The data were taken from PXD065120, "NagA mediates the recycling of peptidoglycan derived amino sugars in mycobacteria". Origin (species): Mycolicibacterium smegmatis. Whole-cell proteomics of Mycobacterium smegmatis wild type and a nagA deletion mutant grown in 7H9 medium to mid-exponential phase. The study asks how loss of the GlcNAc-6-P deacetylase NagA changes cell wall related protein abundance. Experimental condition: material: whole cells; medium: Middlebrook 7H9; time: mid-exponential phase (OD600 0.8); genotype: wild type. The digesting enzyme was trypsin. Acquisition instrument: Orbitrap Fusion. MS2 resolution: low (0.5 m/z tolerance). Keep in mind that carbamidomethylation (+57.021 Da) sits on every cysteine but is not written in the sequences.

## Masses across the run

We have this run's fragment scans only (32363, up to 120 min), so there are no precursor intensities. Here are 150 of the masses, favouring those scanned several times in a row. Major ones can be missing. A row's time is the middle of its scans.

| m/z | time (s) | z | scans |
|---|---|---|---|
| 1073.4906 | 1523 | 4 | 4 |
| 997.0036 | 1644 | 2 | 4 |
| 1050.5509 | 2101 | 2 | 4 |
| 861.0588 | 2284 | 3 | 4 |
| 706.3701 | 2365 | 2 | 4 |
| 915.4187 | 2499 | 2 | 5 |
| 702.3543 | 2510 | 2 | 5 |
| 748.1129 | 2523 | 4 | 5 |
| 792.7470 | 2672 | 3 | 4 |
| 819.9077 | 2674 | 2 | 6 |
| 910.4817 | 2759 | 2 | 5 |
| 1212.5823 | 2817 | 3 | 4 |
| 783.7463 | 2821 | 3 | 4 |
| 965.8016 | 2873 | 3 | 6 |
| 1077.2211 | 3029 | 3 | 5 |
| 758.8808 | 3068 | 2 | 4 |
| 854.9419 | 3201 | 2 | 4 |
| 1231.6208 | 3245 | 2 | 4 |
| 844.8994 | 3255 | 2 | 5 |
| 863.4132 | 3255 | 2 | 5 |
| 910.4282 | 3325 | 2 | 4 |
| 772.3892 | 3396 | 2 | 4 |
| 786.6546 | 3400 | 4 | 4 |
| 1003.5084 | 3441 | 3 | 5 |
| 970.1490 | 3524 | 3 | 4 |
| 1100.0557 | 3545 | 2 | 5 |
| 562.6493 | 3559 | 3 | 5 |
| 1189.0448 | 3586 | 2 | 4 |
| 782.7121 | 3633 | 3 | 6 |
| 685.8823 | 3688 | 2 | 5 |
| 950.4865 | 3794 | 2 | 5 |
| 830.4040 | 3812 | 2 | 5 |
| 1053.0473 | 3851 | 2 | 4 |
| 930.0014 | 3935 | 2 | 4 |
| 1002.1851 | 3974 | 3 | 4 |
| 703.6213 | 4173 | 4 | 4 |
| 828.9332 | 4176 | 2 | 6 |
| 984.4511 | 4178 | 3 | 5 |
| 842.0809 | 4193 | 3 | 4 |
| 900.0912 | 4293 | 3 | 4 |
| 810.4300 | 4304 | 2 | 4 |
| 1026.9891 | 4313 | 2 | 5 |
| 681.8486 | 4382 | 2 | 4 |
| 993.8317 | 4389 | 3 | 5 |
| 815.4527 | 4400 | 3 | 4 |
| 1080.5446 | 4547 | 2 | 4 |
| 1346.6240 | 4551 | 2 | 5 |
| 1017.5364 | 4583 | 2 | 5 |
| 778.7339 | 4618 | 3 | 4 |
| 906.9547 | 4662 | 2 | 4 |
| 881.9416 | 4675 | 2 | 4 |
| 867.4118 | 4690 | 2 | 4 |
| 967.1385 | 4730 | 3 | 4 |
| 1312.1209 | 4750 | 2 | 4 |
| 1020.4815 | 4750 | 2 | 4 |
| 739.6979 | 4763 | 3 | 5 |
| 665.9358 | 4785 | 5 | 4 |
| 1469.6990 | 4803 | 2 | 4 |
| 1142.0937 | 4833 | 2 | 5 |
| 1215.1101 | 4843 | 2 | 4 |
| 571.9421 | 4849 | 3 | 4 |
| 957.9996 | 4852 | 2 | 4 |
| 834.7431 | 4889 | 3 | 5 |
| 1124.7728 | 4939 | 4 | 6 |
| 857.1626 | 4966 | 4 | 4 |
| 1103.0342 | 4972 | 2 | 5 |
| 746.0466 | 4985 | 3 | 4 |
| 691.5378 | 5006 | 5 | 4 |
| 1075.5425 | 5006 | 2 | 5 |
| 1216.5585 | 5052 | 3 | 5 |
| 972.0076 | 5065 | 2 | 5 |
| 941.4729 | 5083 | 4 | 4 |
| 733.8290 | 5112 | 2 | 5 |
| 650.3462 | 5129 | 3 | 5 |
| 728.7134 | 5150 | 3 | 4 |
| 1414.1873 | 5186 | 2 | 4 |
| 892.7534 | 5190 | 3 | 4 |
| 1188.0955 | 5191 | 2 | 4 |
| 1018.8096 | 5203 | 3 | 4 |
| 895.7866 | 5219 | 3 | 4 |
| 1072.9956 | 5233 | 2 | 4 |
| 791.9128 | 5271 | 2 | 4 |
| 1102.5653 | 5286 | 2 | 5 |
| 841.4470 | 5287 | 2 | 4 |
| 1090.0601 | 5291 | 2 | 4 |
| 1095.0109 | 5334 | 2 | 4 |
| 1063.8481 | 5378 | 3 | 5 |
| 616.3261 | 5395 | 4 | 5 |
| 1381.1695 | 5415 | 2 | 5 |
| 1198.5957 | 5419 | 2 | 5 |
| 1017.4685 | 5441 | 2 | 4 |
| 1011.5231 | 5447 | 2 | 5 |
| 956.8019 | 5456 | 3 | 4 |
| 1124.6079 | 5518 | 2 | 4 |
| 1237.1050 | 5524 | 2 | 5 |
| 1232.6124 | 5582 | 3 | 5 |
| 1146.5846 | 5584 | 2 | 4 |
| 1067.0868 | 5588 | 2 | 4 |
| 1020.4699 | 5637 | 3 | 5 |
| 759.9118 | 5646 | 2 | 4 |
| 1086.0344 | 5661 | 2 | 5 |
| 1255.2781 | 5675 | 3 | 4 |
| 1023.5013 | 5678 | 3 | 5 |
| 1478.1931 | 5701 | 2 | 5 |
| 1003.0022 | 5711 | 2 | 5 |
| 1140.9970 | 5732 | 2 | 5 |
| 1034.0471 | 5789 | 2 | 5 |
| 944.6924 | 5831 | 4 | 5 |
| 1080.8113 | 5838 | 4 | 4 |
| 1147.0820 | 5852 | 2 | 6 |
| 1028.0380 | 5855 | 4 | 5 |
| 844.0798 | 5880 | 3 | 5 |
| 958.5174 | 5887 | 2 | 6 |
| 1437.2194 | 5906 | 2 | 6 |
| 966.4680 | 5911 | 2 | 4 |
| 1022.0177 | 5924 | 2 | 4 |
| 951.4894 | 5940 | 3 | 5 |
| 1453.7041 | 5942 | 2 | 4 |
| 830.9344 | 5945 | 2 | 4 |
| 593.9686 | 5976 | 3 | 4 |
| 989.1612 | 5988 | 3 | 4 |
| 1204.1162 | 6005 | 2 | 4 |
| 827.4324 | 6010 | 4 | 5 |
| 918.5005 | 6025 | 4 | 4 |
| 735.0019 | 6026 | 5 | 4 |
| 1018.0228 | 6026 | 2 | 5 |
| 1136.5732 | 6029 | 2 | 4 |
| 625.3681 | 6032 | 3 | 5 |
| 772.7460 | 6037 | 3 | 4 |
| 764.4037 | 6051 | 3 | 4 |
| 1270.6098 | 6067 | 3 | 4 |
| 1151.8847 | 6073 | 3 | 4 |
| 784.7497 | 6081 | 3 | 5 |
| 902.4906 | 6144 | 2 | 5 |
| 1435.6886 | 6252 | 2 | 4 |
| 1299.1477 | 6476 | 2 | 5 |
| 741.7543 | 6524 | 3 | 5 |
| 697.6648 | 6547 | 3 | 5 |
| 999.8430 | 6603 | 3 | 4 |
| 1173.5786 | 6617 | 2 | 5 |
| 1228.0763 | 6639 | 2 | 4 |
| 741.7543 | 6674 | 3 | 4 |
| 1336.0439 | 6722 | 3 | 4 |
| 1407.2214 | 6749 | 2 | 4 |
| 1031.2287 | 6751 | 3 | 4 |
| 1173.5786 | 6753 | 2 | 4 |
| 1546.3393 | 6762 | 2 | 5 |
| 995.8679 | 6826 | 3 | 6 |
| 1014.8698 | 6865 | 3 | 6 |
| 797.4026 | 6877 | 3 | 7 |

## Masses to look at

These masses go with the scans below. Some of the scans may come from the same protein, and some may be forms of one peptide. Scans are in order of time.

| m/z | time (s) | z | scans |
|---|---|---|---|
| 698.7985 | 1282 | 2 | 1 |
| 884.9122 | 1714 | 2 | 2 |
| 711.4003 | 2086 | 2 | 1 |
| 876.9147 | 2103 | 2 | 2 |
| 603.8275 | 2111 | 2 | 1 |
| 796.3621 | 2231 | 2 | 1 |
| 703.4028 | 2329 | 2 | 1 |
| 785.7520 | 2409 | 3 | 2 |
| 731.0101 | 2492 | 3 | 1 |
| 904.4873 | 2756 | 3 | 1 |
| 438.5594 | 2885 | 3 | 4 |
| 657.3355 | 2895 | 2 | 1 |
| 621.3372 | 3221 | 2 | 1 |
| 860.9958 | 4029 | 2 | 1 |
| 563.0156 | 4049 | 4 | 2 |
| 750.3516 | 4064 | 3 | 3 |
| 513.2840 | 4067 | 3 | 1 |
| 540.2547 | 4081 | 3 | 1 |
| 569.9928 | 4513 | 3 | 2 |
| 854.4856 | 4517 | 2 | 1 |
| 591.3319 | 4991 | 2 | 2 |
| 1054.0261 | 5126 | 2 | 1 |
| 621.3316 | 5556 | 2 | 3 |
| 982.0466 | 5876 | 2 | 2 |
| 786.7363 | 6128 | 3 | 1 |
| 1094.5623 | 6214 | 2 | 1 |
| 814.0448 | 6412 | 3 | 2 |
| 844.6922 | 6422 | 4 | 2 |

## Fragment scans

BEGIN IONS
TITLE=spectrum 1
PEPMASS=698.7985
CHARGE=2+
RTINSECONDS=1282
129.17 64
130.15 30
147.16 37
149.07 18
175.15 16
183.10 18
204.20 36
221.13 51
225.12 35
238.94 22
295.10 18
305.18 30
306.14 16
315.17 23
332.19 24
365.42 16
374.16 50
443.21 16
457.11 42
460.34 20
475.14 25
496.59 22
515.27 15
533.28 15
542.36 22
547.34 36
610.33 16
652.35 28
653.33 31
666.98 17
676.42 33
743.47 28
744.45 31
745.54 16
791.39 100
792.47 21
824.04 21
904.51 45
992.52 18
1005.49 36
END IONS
Ions assigned:
791.39	y7
129.17	y1-H2O
374.16	b3-H2O
904.51	y8
147.16	y1
547.34	y5
1005.49	y9
676.42	y6
475.14	b4-H2O
332.19	y3
315.17	y3-NH3
792.47	y7 13C
460.34	y4
443.21	y4-NH3
Ranked matches:
* EDM(+15.99)TLDESQNAK, probability 0.99

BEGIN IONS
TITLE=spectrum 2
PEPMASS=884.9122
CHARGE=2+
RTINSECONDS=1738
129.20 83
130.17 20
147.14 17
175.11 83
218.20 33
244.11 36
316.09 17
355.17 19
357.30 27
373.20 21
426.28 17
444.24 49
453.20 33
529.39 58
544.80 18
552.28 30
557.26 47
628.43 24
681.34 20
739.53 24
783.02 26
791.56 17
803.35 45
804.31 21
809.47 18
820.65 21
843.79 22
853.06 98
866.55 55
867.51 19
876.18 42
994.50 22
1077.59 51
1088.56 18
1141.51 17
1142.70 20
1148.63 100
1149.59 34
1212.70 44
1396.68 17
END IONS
Ions assigned:
175.11	y1
866.55	y7
444.24	b4
557.26	b5
1212.70	y10
876.18	precursor-H2O 2+
244.11	b2
453.20	y3
552.28	y4
628.43	b6
994.50	y8
373.20	b3
681.34	y5
867.51	y7 13C
355.17	b3-H2O
809.47	y6
544.80	b10 2+
1088.56	b10
1396.68	y12
1141.51	y9
426.28	b4-H2O
Ranked matches:
* KDEAIAM(+15.99)QGQEVYDR, probability 0.99

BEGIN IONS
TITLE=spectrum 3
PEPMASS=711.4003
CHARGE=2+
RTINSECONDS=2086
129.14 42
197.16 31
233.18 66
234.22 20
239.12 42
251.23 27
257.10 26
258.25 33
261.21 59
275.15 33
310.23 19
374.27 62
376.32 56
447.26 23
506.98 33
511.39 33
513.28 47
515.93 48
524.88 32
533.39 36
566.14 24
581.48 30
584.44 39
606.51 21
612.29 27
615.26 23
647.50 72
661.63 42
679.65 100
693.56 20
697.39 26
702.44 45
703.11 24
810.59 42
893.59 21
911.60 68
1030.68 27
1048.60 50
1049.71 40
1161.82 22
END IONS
Ions assigned:
911.60	y8
233.18	a2
374.27	b3
261.21	b2
376.32	y3
1048.60	y9
513.28	y4
702.44	precursor-H2O 2+
810.59	y7
129.14	y1-H2O
1049.71	y9 13C
584.44	y5
511.39	b4
275.15	y2
524.88	y9 2+
581.48	y10 2+
1030.68	y9-H2O
612.29	b5
697.39	y6
447.26	y8-H2O 2+
1161.82	y10
893.59	y8-H2O
Ranked matches:
* M(+15.99)LLHTILAHTQK, probability 0.99

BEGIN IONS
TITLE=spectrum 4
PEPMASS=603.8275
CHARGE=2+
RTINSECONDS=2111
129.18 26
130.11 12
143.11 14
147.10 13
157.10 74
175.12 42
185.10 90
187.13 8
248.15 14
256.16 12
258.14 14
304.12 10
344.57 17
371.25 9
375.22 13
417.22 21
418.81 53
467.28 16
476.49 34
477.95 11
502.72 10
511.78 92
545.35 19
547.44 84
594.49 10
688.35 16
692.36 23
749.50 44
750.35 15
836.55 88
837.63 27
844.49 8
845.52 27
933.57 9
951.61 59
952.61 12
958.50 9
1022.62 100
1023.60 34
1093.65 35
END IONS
Ions assigned:
1022.62	y9
511.78	y9 2+
185.10	b2
836.55	y7
547.44	y10 2+
157.10	a2 or y1-H2O
951.61	y8
418.81	y7 2+
749.50	y6
175.12	y1
1093.65	y10
476.49	y8 2+
1023.60	y9 13C
837.63	y7 13C
692.36	y5
417.22	y3
545.35	y4
467.28	y8-H2O 2+
750.35	y6 13C
375.22	y6 2+
256.16	b3
952.61	y8 13C
304.12	y2
933.57	y8-H2O
371.25	b4
Ranked matches:
* LAADSGFKLER, probability 0.99

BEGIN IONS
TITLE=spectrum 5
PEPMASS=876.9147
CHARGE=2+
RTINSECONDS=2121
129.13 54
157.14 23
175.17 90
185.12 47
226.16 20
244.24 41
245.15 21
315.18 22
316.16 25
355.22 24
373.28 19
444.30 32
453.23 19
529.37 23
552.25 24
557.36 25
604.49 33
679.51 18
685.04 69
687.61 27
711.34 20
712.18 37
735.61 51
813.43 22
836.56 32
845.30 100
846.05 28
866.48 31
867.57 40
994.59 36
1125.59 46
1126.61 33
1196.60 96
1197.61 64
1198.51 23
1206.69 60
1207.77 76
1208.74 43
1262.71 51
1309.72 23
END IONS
Compared with scan 2, this peptide measures about 15.99 Da lighter. Recurring here: that scan's b3, b4, b5, y1, y3, y4, y7 and y8. Shifted by that mass: that scan's y9 to 1125.59, y10 to 1196.60.
Ions assigned:
1196.60	y10
175.17	y1
1197.61	y10 13C
1125.59	y9
244.24	b2
994.59	y8
1126.61	y9 13C
444.30	b4
866.48	y7
557.36	b5
355.22	b3-H2O
552.25	y4
529.37	a5
1309.72	y11
157.14	y1-H2O
226.16	b2-H2O
373.28	b3
453.23	y3
Ranked matches:
* KDEAIAMQGQEVYDR, probability 0.99

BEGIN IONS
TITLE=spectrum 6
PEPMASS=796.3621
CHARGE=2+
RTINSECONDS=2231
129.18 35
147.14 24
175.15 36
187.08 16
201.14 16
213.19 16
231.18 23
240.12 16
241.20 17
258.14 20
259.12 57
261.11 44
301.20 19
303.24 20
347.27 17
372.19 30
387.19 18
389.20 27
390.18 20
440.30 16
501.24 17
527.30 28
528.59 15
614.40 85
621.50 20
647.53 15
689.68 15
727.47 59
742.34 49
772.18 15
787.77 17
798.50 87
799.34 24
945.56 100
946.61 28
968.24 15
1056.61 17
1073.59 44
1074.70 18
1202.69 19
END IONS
Ions assigned:
945.56	y8
798.50	y7
614.40	y5
727.47	y6
259.12	b2
1073.59	y9
175.15	y1
372.19	b3-H2O
946.61	y8 13C
527.30	y4
799.34	y7 13C
231.18	a2
303.24	y2
390.18	b3
1202.69	y10
1074.70	y9 13C
501.24	b4-H2O
1056.61	y9-NH3
241.20	b2-H2O
440.30	y3
Ranked matches:
* EEMEQFALSSHQR, probability 0.99

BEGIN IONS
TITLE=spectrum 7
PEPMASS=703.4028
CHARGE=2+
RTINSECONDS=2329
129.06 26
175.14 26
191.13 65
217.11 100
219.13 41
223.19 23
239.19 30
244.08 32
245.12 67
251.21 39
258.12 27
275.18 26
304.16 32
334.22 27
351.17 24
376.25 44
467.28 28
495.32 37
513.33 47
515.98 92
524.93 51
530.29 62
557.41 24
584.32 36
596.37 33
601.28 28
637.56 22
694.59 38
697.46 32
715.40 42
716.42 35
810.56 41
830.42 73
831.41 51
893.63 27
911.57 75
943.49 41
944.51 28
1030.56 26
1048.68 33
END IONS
Relative to scan 3, this peptide measures about 16.00 Da lighter. Shared peaks include scan 3's y3, y4, y5, y6, y7, y8, y9 and y9 2+. Moved by the same mass: scan 3's b2 to 245.12, b4 to 495.32, b5 to 596.37.
Ions assigned:
217.11	a2
515.98	b9 2+ or y9-H2O 2+
911.57	y8
245.12	b2
524.93	y9 2+
513.33	y4
376.25	y3
810.56	y7
694.59	precursor-H2O 2+
495.32	b4
584.32	y5
596.37	b5
1048.68	y9
697.46	y6
467.28	a4
258.12	y2-NH3
893.63	b8
275.18	y2
129.06	y1-H2O
1030.56	b9
557.41	b10-H2O 2+
Ranked matches:
* MLLHTILAHTQK, probability 0.99

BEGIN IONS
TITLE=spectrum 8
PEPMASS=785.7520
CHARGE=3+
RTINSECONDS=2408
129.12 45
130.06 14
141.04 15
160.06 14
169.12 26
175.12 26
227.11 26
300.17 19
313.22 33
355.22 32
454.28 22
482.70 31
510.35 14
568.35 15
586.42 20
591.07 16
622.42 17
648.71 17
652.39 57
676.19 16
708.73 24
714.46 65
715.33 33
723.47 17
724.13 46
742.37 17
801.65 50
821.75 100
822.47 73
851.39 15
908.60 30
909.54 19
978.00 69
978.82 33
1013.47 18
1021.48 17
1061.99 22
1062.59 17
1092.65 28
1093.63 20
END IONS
Ions assigned:
821.75	b17 2+
714.46	y8
801.65	y18 2+
724.13	y23 3+ or b15 2+
129.12	y1-H2O
715.33	y8 13C
908.60	y10
1092.65	y12
169.12	b2-H2O
1093.63	y12 13C
909.54	y10 13C
648.71	y21 3+
1021.48	y11
622.42	b6-H2O
1062.59	b11-NH3
851.39	b8 or y9
Ranked matches:
* ADPEKVNPNGGAIALGHPLGATGAK, probability 0.90

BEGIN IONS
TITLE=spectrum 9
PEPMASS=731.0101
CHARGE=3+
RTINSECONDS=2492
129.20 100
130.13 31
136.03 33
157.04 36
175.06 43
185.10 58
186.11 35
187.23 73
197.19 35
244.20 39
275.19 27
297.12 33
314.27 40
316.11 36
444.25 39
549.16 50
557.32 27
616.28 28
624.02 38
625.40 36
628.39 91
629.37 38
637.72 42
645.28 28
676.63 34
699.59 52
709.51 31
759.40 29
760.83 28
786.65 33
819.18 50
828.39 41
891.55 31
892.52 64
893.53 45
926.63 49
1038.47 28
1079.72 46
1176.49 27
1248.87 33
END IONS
Against scan 2, this peptide measures about 422.20 Da heavier. Shared peaks include that scan's b2, b4, b5 and b6.
Ions assigned:
129.20	y1-H2O
628.39	b6
187.23	b3 2+
244.20	b2
444.25	b4
629.37	b6 13C
136.03	Y immonium
891.55	y6
759.40	b7
557.32	b5
Ranked matches:
* KDEAIAMQGQEVYDRYM(+15.99)K, probability 0.70
* KDEAIAM(+15.99)QGQEVYDRYMK, probability 0.20
The site of the modification is ambiguous.

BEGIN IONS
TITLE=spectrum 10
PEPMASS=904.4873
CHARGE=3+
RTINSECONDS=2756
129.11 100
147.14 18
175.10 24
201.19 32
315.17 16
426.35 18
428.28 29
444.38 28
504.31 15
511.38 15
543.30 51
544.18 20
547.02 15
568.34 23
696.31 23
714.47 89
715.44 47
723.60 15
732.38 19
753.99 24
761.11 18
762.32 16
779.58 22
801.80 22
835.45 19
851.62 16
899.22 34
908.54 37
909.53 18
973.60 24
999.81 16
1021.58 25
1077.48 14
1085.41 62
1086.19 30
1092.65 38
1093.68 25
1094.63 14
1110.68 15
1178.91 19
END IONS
Relative to scan 8, this peptide measures about 356.21 Da heavier. Shared peaks include scan 8's y8, y10, y11 and y12. Moved by the same mass, divided by the ion's charge: that scan's b17 2+ to 999.81 (b20 2+ here).
Ions assigned:
129.11	y1-H2O
714.47	y8
1085.41	y23 2+
543.30	b5
715.44	y8 13C
1092.65	y12
908.54	y10
201.19	a2
428.28	b4
1021.58	y11
1093.68	y12 13C
753.99	b15 2+
696.31	y16 2+ or y8-H2O
779.58	b24 3+
544.18	b5 13C
426.35	y9 2+ or y14 3+
909.53	y10 13C
147.14	y1
999.81	b20 2+
851.62	y9
547.02	y12 2+ or b10-H2O 2+
511.38	y11 2+
504.31	y6
1110.68	b10
Ranked matches:
* DLKADPEKVNPNGGAIALGHPLGATGAK, probability 0.90

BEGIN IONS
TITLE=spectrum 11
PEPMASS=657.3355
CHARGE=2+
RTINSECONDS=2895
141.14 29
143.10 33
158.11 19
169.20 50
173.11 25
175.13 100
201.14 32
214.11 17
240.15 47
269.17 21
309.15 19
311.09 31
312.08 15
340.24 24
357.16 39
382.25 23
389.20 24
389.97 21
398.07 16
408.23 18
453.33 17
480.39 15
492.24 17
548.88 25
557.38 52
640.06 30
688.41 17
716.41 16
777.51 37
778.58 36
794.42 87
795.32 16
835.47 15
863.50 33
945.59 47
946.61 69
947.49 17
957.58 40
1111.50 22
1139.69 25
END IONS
Ions assigned:
175.13	y1
794.42	y6
557.38	y8 2+
957.58	y7
357.16	b3
863.50	b7
201.14	b2
173.11	a2
1139.69	b9
340.24	b3-NH3
158.11	y1-NH3
688.41	a6
492.24	a4
795.32	y6 13C
398.07	y6 2+
716.41	b6
835.47	a7
Ranked matches:
* AERYPVFFER, probability 0.99

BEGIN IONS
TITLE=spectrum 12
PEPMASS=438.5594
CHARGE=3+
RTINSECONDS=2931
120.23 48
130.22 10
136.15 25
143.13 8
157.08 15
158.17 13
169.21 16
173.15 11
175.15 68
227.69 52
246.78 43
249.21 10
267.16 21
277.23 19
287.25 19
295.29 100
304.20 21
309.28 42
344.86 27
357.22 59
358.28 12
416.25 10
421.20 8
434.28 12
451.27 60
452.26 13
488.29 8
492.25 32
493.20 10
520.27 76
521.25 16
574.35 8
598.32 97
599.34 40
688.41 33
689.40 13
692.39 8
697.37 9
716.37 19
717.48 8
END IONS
Same neutral mass as scan 11, in a different charge state. Recurring here: scan 11's b3, b6 and y1.
Ions assigned:
598.32	y4
520.27	b4
175.15	y1
451.27	y3
357.22	b3
120.23	F immonium
309.28	b5 2+
599.34	y4 13C
136.15	Y immonium
304.20	y2
716.37	b6
521.25	b4 13C
157.08	y1-H2O
452.26	y3 13C
434.28	y3-NH3
358.28	b3 13C
173.15	a2
697.37	y5
717.48	b6 13C
Ranked matches:
* AERYPVFFER, probability 0.99

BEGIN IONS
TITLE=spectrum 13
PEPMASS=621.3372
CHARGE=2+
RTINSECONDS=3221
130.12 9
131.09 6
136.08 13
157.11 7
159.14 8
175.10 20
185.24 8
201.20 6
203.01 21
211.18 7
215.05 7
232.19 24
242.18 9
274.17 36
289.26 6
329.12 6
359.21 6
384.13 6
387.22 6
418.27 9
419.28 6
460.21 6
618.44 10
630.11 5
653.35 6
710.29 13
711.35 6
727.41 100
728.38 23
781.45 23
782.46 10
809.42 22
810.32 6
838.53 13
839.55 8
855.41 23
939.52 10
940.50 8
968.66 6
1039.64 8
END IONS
Ions assigned:
727.41	y7
274.17	b3
232.19	y2
728.38	y7 13C
855.41	y8
203.01	b2
175.10	y1 or a2
838.53	y8-NH3
418.27	y4
185.24	b2-H2O
839.55	y8-NH3 13C
1039.64	y10
215.05	y2-NH3
157.11	y1-H2O
968.66	y9
289.26	y3
359.21	a4
387.22	b4
Ranked matches:
* MAALQPLVEGGR, probability 0.99

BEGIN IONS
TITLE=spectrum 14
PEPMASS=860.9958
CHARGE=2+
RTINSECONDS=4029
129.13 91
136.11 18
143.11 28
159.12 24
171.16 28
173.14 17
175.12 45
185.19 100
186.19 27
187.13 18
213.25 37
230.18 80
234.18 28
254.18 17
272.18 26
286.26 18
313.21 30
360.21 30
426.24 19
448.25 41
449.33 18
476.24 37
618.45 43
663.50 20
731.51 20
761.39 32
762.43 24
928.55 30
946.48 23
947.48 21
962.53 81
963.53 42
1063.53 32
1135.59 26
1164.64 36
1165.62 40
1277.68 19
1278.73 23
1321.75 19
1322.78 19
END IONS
Ions assigned:
129.13	y1-H2O
618.45	y6
448.25	y4
234.18	y2
143.11	a2
171.16	b2
272.18	b3
731.51	y7
1321.75	y12
1322.78	y12 13C
136.11	Y immonium
254.18	b3-H2O
Ranked matches:
* AVTKYDVNVIGITLSK, probability 0.90

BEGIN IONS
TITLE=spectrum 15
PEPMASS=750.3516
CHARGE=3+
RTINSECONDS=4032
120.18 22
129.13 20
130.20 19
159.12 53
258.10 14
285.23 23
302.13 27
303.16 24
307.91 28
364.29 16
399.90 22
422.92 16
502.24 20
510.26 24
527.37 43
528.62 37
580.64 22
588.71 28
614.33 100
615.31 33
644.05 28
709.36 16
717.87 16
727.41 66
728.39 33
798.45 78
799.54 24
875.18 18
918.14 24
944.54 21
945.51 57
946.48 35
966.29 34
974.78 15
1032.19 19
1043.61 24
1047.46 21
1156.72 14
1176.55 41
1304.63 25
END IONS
Compared with scan 6, this peptide measures about 657.32 Da heavier. Recurring here: scan 6's y2, y4, y5, y6, y7 and y8. Moved by the same mass: that scan's b3 to 1047.46 (b8 here).
Ions assigned:
614.33	y5
798.45	y7
727.41	y6
945.51	y8
159.12	W immonium
527.37	y4
1176.55	b9
946.48	y8 13C
615.31	y5 13C
728.39	y6 13C
588.71	b9 2+
307.91	y5 2+
302.13	b2
1304.63	b10
799.54	y7 13C
918.14	y15 2+
303.16	y2
510.26	y4-NH3
285.23	y2-H2O
399.90	y7 2+
120.18	F immonium
1047.46	b8
502.24	b4
1032.19	y17 2+
364.29	y6 2+
709.36	y6-H2O
974.78	y16 2+
Ranked matches:
* WDISREEMEQFALSSHQR, probability 0.99

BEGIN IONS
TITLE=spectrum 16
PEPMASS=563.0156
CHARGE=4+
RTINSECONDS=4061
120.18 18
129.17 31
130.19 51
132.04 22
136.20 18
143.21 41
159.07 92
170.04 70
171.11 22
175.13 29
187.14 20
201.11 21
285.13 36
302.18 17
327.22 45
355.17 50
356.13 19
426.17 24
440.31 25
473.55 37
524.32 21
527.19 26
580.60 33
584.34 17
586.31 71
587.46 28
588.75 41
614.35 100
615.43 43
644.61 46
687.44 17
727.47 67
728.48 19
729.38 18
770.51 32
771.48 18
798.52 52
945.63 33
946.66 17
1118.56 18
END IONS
The same neutral mass as scan 15, at another charge and at about the same time. Recurring here: that scan's b2, b9 2+, y4, y5, y6, y7 and y8.
Ions assigned:
614.35	y5
159.07	W immonium
727.47	y6
798.52	y7
615.43	y5 13C
588.75	b9 2+
473.55	y8 2+
945.63	y8
175.13	y1
527.19	y4
440.31	y3
524.32	b8 2+
728.48	y6 13C
120.18	F immonium
302.18	b2
946.66	y8 13C
Ranked matches:
* WDISREEMEQFALSSHQR, probability 0.99

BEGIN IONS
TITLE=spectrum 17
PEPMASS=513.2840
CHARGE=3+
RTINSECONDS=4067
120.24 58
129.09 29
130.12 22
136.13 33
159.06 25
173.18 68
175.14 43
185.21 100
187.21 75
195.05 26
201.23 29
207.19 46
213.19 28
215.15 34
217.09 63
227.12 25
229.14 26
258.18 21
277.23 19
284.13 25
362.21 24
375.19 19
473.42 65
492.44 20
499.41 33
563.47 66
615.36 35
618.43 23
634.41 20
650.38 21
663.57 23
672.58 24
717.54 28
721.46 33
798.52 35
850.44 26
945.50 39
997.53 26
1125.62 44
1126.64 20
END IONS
Ions assigned:
185.21	a2
563.47	y10 2+
120.24	F immonium
207.19	b4 2+
1125.62	y10
175.14	y1
499.41	y8 2+
721.46	y6
213.19	b2
850.44	y7
997.53	y8
284.13	y7 3+
663.57	y12 2+
650.38	y5
1126.64	y10 13C
375.19	y3
Ranked matches:
* IVSIGAFEAFKAER, probability 0.99

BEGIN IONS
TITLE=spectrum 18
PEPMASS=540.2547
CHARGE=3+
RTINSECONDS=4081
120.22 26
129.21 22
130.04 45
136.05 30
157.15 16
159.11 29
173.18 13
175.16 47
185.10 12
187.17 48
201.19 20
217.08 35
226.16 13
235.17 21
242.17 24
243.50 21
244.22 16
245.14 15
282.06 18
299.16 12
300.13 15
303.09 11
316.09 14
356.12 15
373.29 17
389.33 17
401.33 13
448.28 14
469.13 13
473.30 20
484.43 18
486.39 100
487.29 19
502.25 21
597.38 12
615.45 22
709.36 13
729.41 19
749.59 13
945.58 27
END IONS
Ions assigned:
486.39	y4
175.16	y1
159.11	W immonium
120.22	F immonium
242.17	b2
615.45	y5
487.29	y4 13C
729.41	y6
389.33	y3
157.15	y1-H2O
597.38	b5-NH3 or y5-H2O
299.16	b3
Ranked matches:
* LQGWEEFNEPVDR, probability 0.99

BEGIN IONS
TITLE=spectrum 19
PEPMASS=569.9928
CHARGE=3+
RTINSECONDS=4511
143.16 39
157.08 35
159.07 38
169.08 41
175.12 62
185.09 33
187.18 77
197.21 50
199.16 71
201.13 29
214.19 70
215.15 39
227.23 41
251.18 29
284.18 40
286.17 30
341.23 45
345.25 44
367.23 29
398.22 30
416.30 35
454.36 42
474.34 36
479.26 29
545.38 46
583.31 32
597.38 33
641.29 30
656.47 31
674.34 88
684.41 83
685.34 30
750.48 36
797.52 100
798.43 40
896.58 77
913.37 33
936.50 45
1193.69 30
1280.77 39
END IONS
Ions assigned:
797.52	y7
684.41	y6
896.58	y8
214.19	b2
341.23	y3
454.36	y4
798.43	y7 13C
284.18	y2
1280.77	y12
597.38	y11 2+
583.31	y5
641.29	y12 2+
685.34	y6 13C
1193.69	y11
Ranked matches:
* VNTISPTVVLTELGHK, probability 0.99

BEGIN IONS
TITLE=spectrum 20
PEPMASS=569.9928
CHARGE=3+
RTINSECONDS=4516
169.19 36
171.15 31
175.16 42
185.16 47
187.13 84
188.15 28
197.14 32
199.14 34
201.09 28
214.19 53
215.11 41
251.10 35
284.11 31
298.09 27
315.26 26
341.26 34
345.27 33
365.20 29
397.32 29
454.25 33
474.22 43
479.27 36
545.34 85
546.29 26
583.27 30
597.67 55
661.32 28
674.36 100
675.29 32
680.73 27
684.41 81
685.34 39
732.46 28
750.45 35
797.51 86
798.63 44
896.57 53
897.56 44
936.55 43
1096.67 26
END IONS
The same precursor as scan 19 and at about the same time. The peaks in common include that scan's y2, y3, y4, y5, y6, y7, y8 and y11 2+.
Ions assigned:
797.51	y7
684.41	y6
597.67	y11 2+
214.19	b2
896.57	y8
798.63	y7 13C
685.34	y6 13C
341.26	y3
454.25	y4
197.14	b2-NH3
171.15	y3 2+
284.11	y2
583.27	y5
298.09	b3-NH3
315.26	b3
1096.67	y10
Ranked matches:
* VNTISPTVVLTELGHK, probability 0.99

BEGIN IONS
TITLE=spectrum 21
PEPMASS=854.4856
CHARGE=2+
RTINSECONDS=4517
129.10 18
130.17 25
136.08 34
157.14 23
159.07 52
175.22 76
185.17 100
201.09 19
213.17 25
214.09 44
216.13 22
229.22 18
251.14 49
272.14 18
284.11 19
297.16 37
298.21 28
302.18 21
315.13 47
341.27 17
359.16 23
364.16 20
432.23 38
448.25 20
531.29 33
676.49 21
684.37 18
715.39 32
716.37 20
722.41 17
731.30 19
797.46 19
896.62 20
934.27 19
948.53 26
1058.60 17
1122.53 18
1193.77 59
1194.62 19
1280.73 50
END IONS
Same neutral mass as scan 19, in a different charge state and at about the same time. Shared peaks include that scan's b2, y2, y3, y6, y7, y8, y11 and y12.
Ions assigned:
1193.77	y11
1280.73	y12
315.13	b3
214.09	b2
297.16	b3-H2O
130.17	y1-NH3
896.62	y8
284.11	y2
797.46	y7
1194.62	y11 13C
129.10	y1-H2O
684.37	y6
341.27	y3
Ranked matches:
* VNTISPTVVLTELGHK, probability 0.99

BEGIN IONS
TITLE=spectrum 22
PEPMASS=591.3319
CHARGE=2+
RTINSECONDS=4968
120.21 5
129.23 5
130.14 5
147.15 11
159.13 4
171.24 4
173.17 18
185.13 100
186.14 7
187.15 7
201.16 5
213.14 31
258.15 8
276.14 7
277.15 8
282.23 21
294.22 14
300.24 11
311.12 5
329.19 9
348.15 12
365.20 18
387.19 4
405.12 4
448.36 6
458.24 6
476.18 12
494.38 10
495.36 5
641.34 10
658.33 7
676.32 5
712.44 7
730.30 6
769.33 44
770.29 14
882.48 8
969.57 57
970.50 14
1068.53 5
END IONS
Compared with scan 17, this peptide measures about 356.18 Da lighter. Shared peaks include scan 17's b2. Shifted by that mass: scan 17's y5 to 294.22 (y2 here), y6 to 365.20 (y3 here), y7 to 494.38 (y4 here), y8 to 641.34 (y5 here), y10 to 769.33 (y7 here).
Ions assigned:
185.13	a2
969.57	y9
769.33	y7
213.14	b2
282.23	b3-H2O
365.20	y3
770.29	y7 13C
970.50	y9 13C
294.22	y2
147.15	y1
300.24	b3
641.34	y5
494.38	y4
277.15	y2-NH3
882.48	y8
276.14	y2-H2O
712.44	y6
1068.53	y10
120.21	F immonium
129.23	y1-H2O
Ranked matches:
* IVSIGAFEAFK, probability 0.99

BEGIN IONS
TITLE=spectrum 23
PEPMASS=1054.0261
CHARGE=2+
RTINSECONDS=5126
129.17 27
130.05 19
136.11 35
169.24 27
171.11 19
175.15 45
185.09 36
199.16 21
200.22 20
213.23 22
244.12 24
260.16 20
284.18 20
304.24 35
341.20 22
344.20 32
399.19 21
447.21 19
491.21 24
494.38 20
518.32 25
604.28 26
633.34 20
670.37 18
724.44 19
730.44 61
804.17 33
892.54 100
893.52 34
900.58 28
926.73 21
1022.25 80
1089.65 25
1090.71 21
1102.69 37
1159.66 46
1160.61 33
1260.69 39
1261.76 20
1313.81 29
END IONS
Ions assigned:
892.54	y8
1159.66	y11
1260.69	y12
1102.69	y10
136.11	Y immonium
893.52	y8 13C
1160.61	y11 13C
129.17	b2
244.12	b3
341.20	b4
260.16	y2
494.38	y4
1261.76	y12 13C
724.44	y6
Ranked matches:
* GADPVM(+15.99)M(+15.99)LTGPIPATEYALK, probability 0.99

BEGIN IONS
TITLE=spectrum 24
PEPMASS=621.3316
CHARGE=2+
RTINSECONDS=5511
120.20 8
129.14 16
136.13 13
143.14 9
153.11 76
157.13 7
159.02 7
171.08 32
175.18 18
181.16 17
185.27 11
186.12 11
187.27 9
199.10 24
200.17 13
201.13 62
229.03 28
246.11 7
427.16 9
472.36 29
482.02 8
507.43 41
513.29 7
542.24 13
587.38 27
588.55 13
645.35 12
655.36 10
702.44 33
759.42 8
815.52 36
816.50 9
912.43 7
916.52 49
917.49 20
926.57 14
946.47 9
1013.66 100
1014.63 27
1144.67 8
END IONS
Ions assigned:
1013.66	y9
201.13	a2
916.52	y8
507.43	y9 2+
815.52	y7
702.44	y6
472.36	y4
229.03	b2
1014.63	y9 13C
587.38	y5
917.49	y8 13C
175.18	y1
588.55	y5 13C
655.36	b6
427.16	b4
816.50	y7 13C
1144.67	y10
157.13	y1-H2O
246.11	y2
Ranked matches:
* PMPTLDDLLAR, probability 0.90

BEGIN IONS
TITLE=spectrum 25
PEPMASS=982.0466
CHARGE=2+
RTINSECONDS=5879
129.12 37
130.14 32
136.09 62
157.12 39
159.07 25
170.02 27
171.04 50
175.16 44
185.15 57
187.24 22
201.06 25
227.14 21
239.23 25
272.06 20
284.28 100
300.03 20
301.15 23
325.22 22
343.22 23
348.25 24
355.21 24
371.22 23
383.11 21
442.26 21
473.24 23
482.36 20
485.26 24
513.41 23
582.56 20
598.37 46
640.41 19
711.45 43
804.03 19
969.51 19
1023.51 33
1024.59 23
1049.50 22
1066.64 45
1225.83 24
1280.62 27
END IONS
Ions assigned:
284.28	b3
136.09	Y immonium
171.04	b2
711.45	y7
129.12	y1-H2O
1023.51	y11
1280.62	y14
355.21	a4
301.15	y3-H2O
1024.59	y11 13C
513.41	a6
383.11	b4
482.36	y4
640.41	y6
969.51	a12
Ranked matches:
* VALVTGAASGIGAAIASAYATK, probability 0.90

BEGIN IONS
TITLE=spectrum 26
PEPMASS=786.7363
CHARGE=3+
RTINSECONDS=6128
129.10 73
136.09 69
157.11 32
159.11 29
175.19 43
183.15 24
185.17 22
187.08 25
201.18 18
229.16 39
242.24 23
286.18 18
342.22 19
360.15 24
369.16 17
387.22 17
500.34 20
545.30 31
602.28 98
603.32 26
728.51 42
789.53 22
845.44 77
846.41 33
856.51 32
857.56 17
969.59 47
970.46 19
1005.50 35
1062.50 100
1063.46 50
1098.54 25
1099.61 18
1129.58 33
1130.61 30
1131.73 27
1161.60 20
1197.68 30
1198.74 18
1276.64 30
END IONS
Ions assigned:
1062.50	y10
602.28	y6
845.44	y8
1063.46	y10 13C
969.59	b9
175.19	y1
229.16	b2
1005.50	y9
846.41	y8 13C
157.11	y1-H2O
856.51	b8
545.30	y5
1276.64	y12
1197.68	b11
159.11	W immonium
603.32	y6 13C
1161.60	y11
970.46	b9 13C
342.22	b3
201.18	a2
1198.74	b11 13C
286.18	y2-H2O
857.56	b8 13C
Ranked matches:
* LDLKPGMTLLDVGCGWGGALER, probability 0.99

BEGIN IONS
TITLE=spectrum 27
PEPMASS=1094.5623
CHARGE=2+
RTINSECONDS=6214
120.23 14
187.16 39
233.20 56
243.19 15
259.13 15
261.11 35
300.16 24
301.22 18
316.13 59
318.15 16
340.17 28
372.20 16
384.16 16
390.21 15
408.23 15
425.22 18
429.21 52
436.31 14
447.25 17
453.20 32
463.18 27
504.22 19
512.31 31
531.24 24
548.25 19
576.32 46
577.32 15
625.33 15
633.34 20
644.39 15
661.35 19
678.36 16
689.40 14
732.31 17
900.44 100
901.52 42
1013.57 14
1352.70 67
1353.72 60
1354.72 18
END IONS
Ions assigned:
900.44	y8
1352.70	y13
1353.72	y13 13C
233.20	a2
429.21	b4-H2O
576.32	b5
901.52	y8 13C
261.11	b2
300.16	b3-H2O
633.34	y5
504.22	y4
661.35	a6
548.25	a5
447.25	b4
732.31	y6
372.20	y3-NH3
318.15	b3
577.32	b5 13C
243.19	b2-H2O
259.13	y2-NH3
1013.57	y9
689.40	b6
Ranked matches:
* FIGEEIFPGGQLPAVEDIEK, probability 0.99

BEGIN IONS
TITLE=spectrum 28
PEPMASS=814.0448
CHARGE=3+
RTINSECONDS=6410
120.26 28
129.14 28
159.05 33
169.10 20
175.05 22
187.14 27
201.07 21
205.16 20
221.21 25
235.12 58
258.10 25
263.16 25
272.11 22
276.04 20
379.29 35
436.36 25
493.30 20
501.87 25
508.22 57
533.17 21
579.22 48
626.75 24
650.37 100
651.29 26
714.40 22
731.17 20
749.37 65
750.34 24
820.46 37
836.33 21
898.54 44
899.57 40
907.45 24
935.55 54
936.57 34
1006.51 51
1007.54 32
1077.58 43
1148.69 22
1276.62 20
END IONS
Ions assigned:
650.37	y6
749.37	y7
508.22	y4
935.55	y9
1006.51	y10
579.22	y5
1077.58	y11
820.46	y8
379.29	y3
936.57	y9 13C
1007.54	y10 13C
120.26	F immonium
187.14	b2-H2O
651.29	y6 13C
436.36	b4
258.10	b3-H2O
907.45	b9
750.34	y7 13C
175.05	y1
1148.69	y12
533.17	b5-H2O
836.33	b8
276.04	b3
1276.62	y13
205.16	b2
Ranked matches:
* GFACDVADAASVQAAADAVAAEFGR, probability 0.99

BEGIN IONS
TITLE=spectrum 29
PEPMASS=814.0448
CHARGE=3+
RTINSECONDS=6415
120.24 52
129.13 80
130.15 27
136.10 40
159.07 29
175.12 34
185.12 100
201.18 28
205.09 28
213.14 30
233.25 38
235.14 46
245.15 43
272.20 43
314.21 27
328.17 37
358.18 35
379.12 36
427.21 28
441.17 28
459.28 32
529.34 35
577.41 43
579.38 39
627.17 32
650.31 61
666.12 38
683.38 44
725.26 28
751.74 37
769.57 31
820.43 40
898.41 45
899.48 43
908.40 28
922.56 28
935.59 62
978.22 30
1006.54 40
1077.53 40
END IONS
Same precursor as scan 28 and at about the same time. Shared peaks include scan 28's y1, y3, y5, y6, y8, y9, y10 and y11.
Ions assigned:
935.59	y9
650.31	y6
120.24	F immonium
820.43	y8
1006.54	y10
1077.53	y11
579.38	y5
379.12	y3
175.12	y1
922.56	b20-H2O 2+
205.09	b2
Ranked matches:
* GFACDVADAASVQAAADAVAAEFGR, probability 0.90

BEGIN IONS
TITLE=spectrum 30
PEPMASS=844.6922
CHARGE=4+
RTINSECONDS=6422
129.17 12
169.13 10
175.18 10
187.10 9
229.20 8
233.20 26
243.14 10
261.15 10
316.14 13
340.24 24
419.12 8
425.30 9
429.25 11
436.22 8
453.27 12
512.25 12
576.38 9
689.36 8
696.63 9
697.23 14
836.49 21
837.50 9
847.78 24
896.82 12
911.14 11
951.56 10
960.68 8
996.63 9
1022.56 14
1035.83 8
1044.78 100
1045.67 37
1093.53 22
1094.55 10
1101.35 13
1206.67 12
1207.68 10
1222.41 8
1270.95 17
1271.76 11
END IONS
Relative to scan 27, the neutral mass is about 1187.63 Da heavier. The peaks in common include that scan's b2, b5 and b6.
Ions assigned:
1044.78	y19 2+
233.20	a2
847.78	y24 3+
1093.53	y10
836.49	y7 or b7
1270.95	y24 2+ or b24 2+
1022.56	y9
1101.35	y20 2+
896.82	y25 3+
1206.67	y11
429.25	b4-H2O
911.14	y16 2+
1207.68	y11 13C
261.15	b2
1094.55	y10 13C
175.18	y1
951.56	y8
243.14	b2-H2O
576.38	b5
960.68	y17 2+
1222.41	y23 2+
689.36	b6
Ranked matches:
* FIGEEIFPGGQLPAVEDIEKLAADSGFKLER, probability 0.99

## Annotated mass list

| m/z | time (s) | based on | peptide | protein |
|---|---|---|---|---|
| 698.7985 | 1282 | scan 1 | EDM(+15.99)TLDESQNAK | Methoxy mycolic acid synthase 1 (A0QQX8) |
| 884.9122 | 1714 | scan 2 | KDEAIAM(+15.99)QGQEVYDR | Methoxy mycolic acid synthase 1 (A0QQX8) |
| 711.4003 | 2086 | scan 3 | M(+15.99)LLHTILAHTQK | Methoxy mycolic acid synthase 1 (A0QQX8) |
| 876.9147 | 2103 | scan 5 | KDEAIAMQGQEVYDR | Methoxy mycolic acid synthase 1 (A0QQX8) |
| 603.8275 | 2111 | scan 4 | LAADSGFKLER | Methoxy mycolic acid synthase 1 (A0QQX8) |
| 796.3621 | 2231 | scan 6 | EEMEQFALSSHQR | Acetyl-CoA acetyltransferase (A0R4Z5) |
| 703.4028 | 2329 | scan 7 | MLLHTILAHTQK | Methoxy mycolic acid synthase 1 (A0QQX8) |
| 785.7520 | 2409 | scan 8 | ADPEKVNPNGGAIALGHPLGATGAK | Acetyl-CoA acetyltransferase (A0R4Z5) |
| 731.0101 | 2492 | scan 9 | KDEAIAMQGQEVYDRYM(+15.99)K (site uncertain) | Methoxy mycolic acid synthase 1 (A0QQX8) |
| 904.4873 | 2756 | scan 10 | DLKADPEKVNPNGGAIALGHPLGATGAK | Acetyl-CoA acetyltransferase (A0R4Z5) |
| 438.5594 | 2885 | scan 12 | AERYPVFFER | Methoxy mycolic acid synthase 1 (A0QQX8) |
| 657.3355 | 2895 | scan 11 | AERYPVFFER | Methoxy mycolic acid synthase 1 (A0QQX8) |
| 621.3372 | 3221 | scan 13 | MAALQPLVEGGR | Acetyl-CoA acetyltransferase (A0R4Z5) |
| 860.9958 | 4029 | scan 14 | AVTKYDVNVIGITLSK | Methoxy mycolic acid synthase 1 (A0QQX8) |
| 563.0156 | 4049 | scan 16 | WDISREEMEQFALSSHQR | Acetyl-CoA acetyltransferase (A0R4Z5) |
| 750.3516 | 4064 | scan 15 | WDISREEMEQFALSSHQR | Acetyl-CoA acetyltransferase (A0R4Z5) |
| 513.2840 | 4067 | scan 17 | IVSIGAFEAFKAER | Methoxy mycolic acid synthase 1 (A0QQX8) |
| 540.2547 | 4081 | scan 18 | LQGWEEFNEPVDR | Methoxy mycolic acid synthase 1 (A0QQX8) |
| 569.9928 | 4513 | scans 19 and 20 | VNTISPTVVLTELGHK | dthD |
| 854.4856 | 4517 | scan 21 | VNTISPTVVLTELGHK | dthD |
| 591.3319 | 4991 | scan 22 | IVSIGAFEAFK | Methoxy mycolic acid synthase 1 (A0QQX8) |
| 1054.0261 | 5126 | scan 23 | GADPVM(+15.99)M(+15.99)LTGPIPATEYALK | Acetyl-CoA acetyltransferase (A0R4Z5) |
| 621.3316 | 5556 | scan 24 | PMPTLDDLLAR | Fructose-bisphosphate aldolase class 1 (A0QY23) |
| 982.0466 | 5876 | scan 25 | VALVTGAASGIGAAIASAYATK | dthD |
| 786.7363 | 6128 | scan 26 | LDLKPGMTLLDVGCGWGGALER | Methoxy mycolic acid synthase 1 (A0QQX8) |
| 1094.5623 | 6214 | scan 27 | FIGEEIFPGGQLPAVEDIEK | Methoxy mycolic acid synthase 1 (A0QQX8) |
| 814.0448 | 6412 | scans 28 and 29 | GFACDVADAASVQAAADAVAAEFGR | dthD |
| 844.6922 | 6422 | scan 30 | FIGEEIFPGGQLPAVEDIEKLAADSGFKLER | Methoxy mycolic acid synthase 1 (A0QQX8) |

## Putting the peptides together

- Scans 1, 2, 3, 4, 5, 7, 9, 11, 12, 14, 17, 18, 22, 26, 27 and 30: 13 peptides of Methoxy mycolic acid synthase 1 (MSMEG_0913, A0QQX8). These scans cover residues 44-55, 63-100, 123-156, 167-178, 197-227 and 250-267 of its 290 residues.
- Scans 6, 8, 10, 13, 15, 16 and 23: 6 peptides of Acetyl-CoA acetyltransferase (MSMEG_6008, A0R4Z5). These scans cover residues 168-185, 219-230, 272-291 and 319-346 of its 382 residues.
- Scans 19, 20, 21, 25, 28 and 29: 3 peptides of D-threitol dehydrogenase (dthD, A0QYC2). These scans cover residues 19-40, 70-94 and 191-206 of its 260 residues.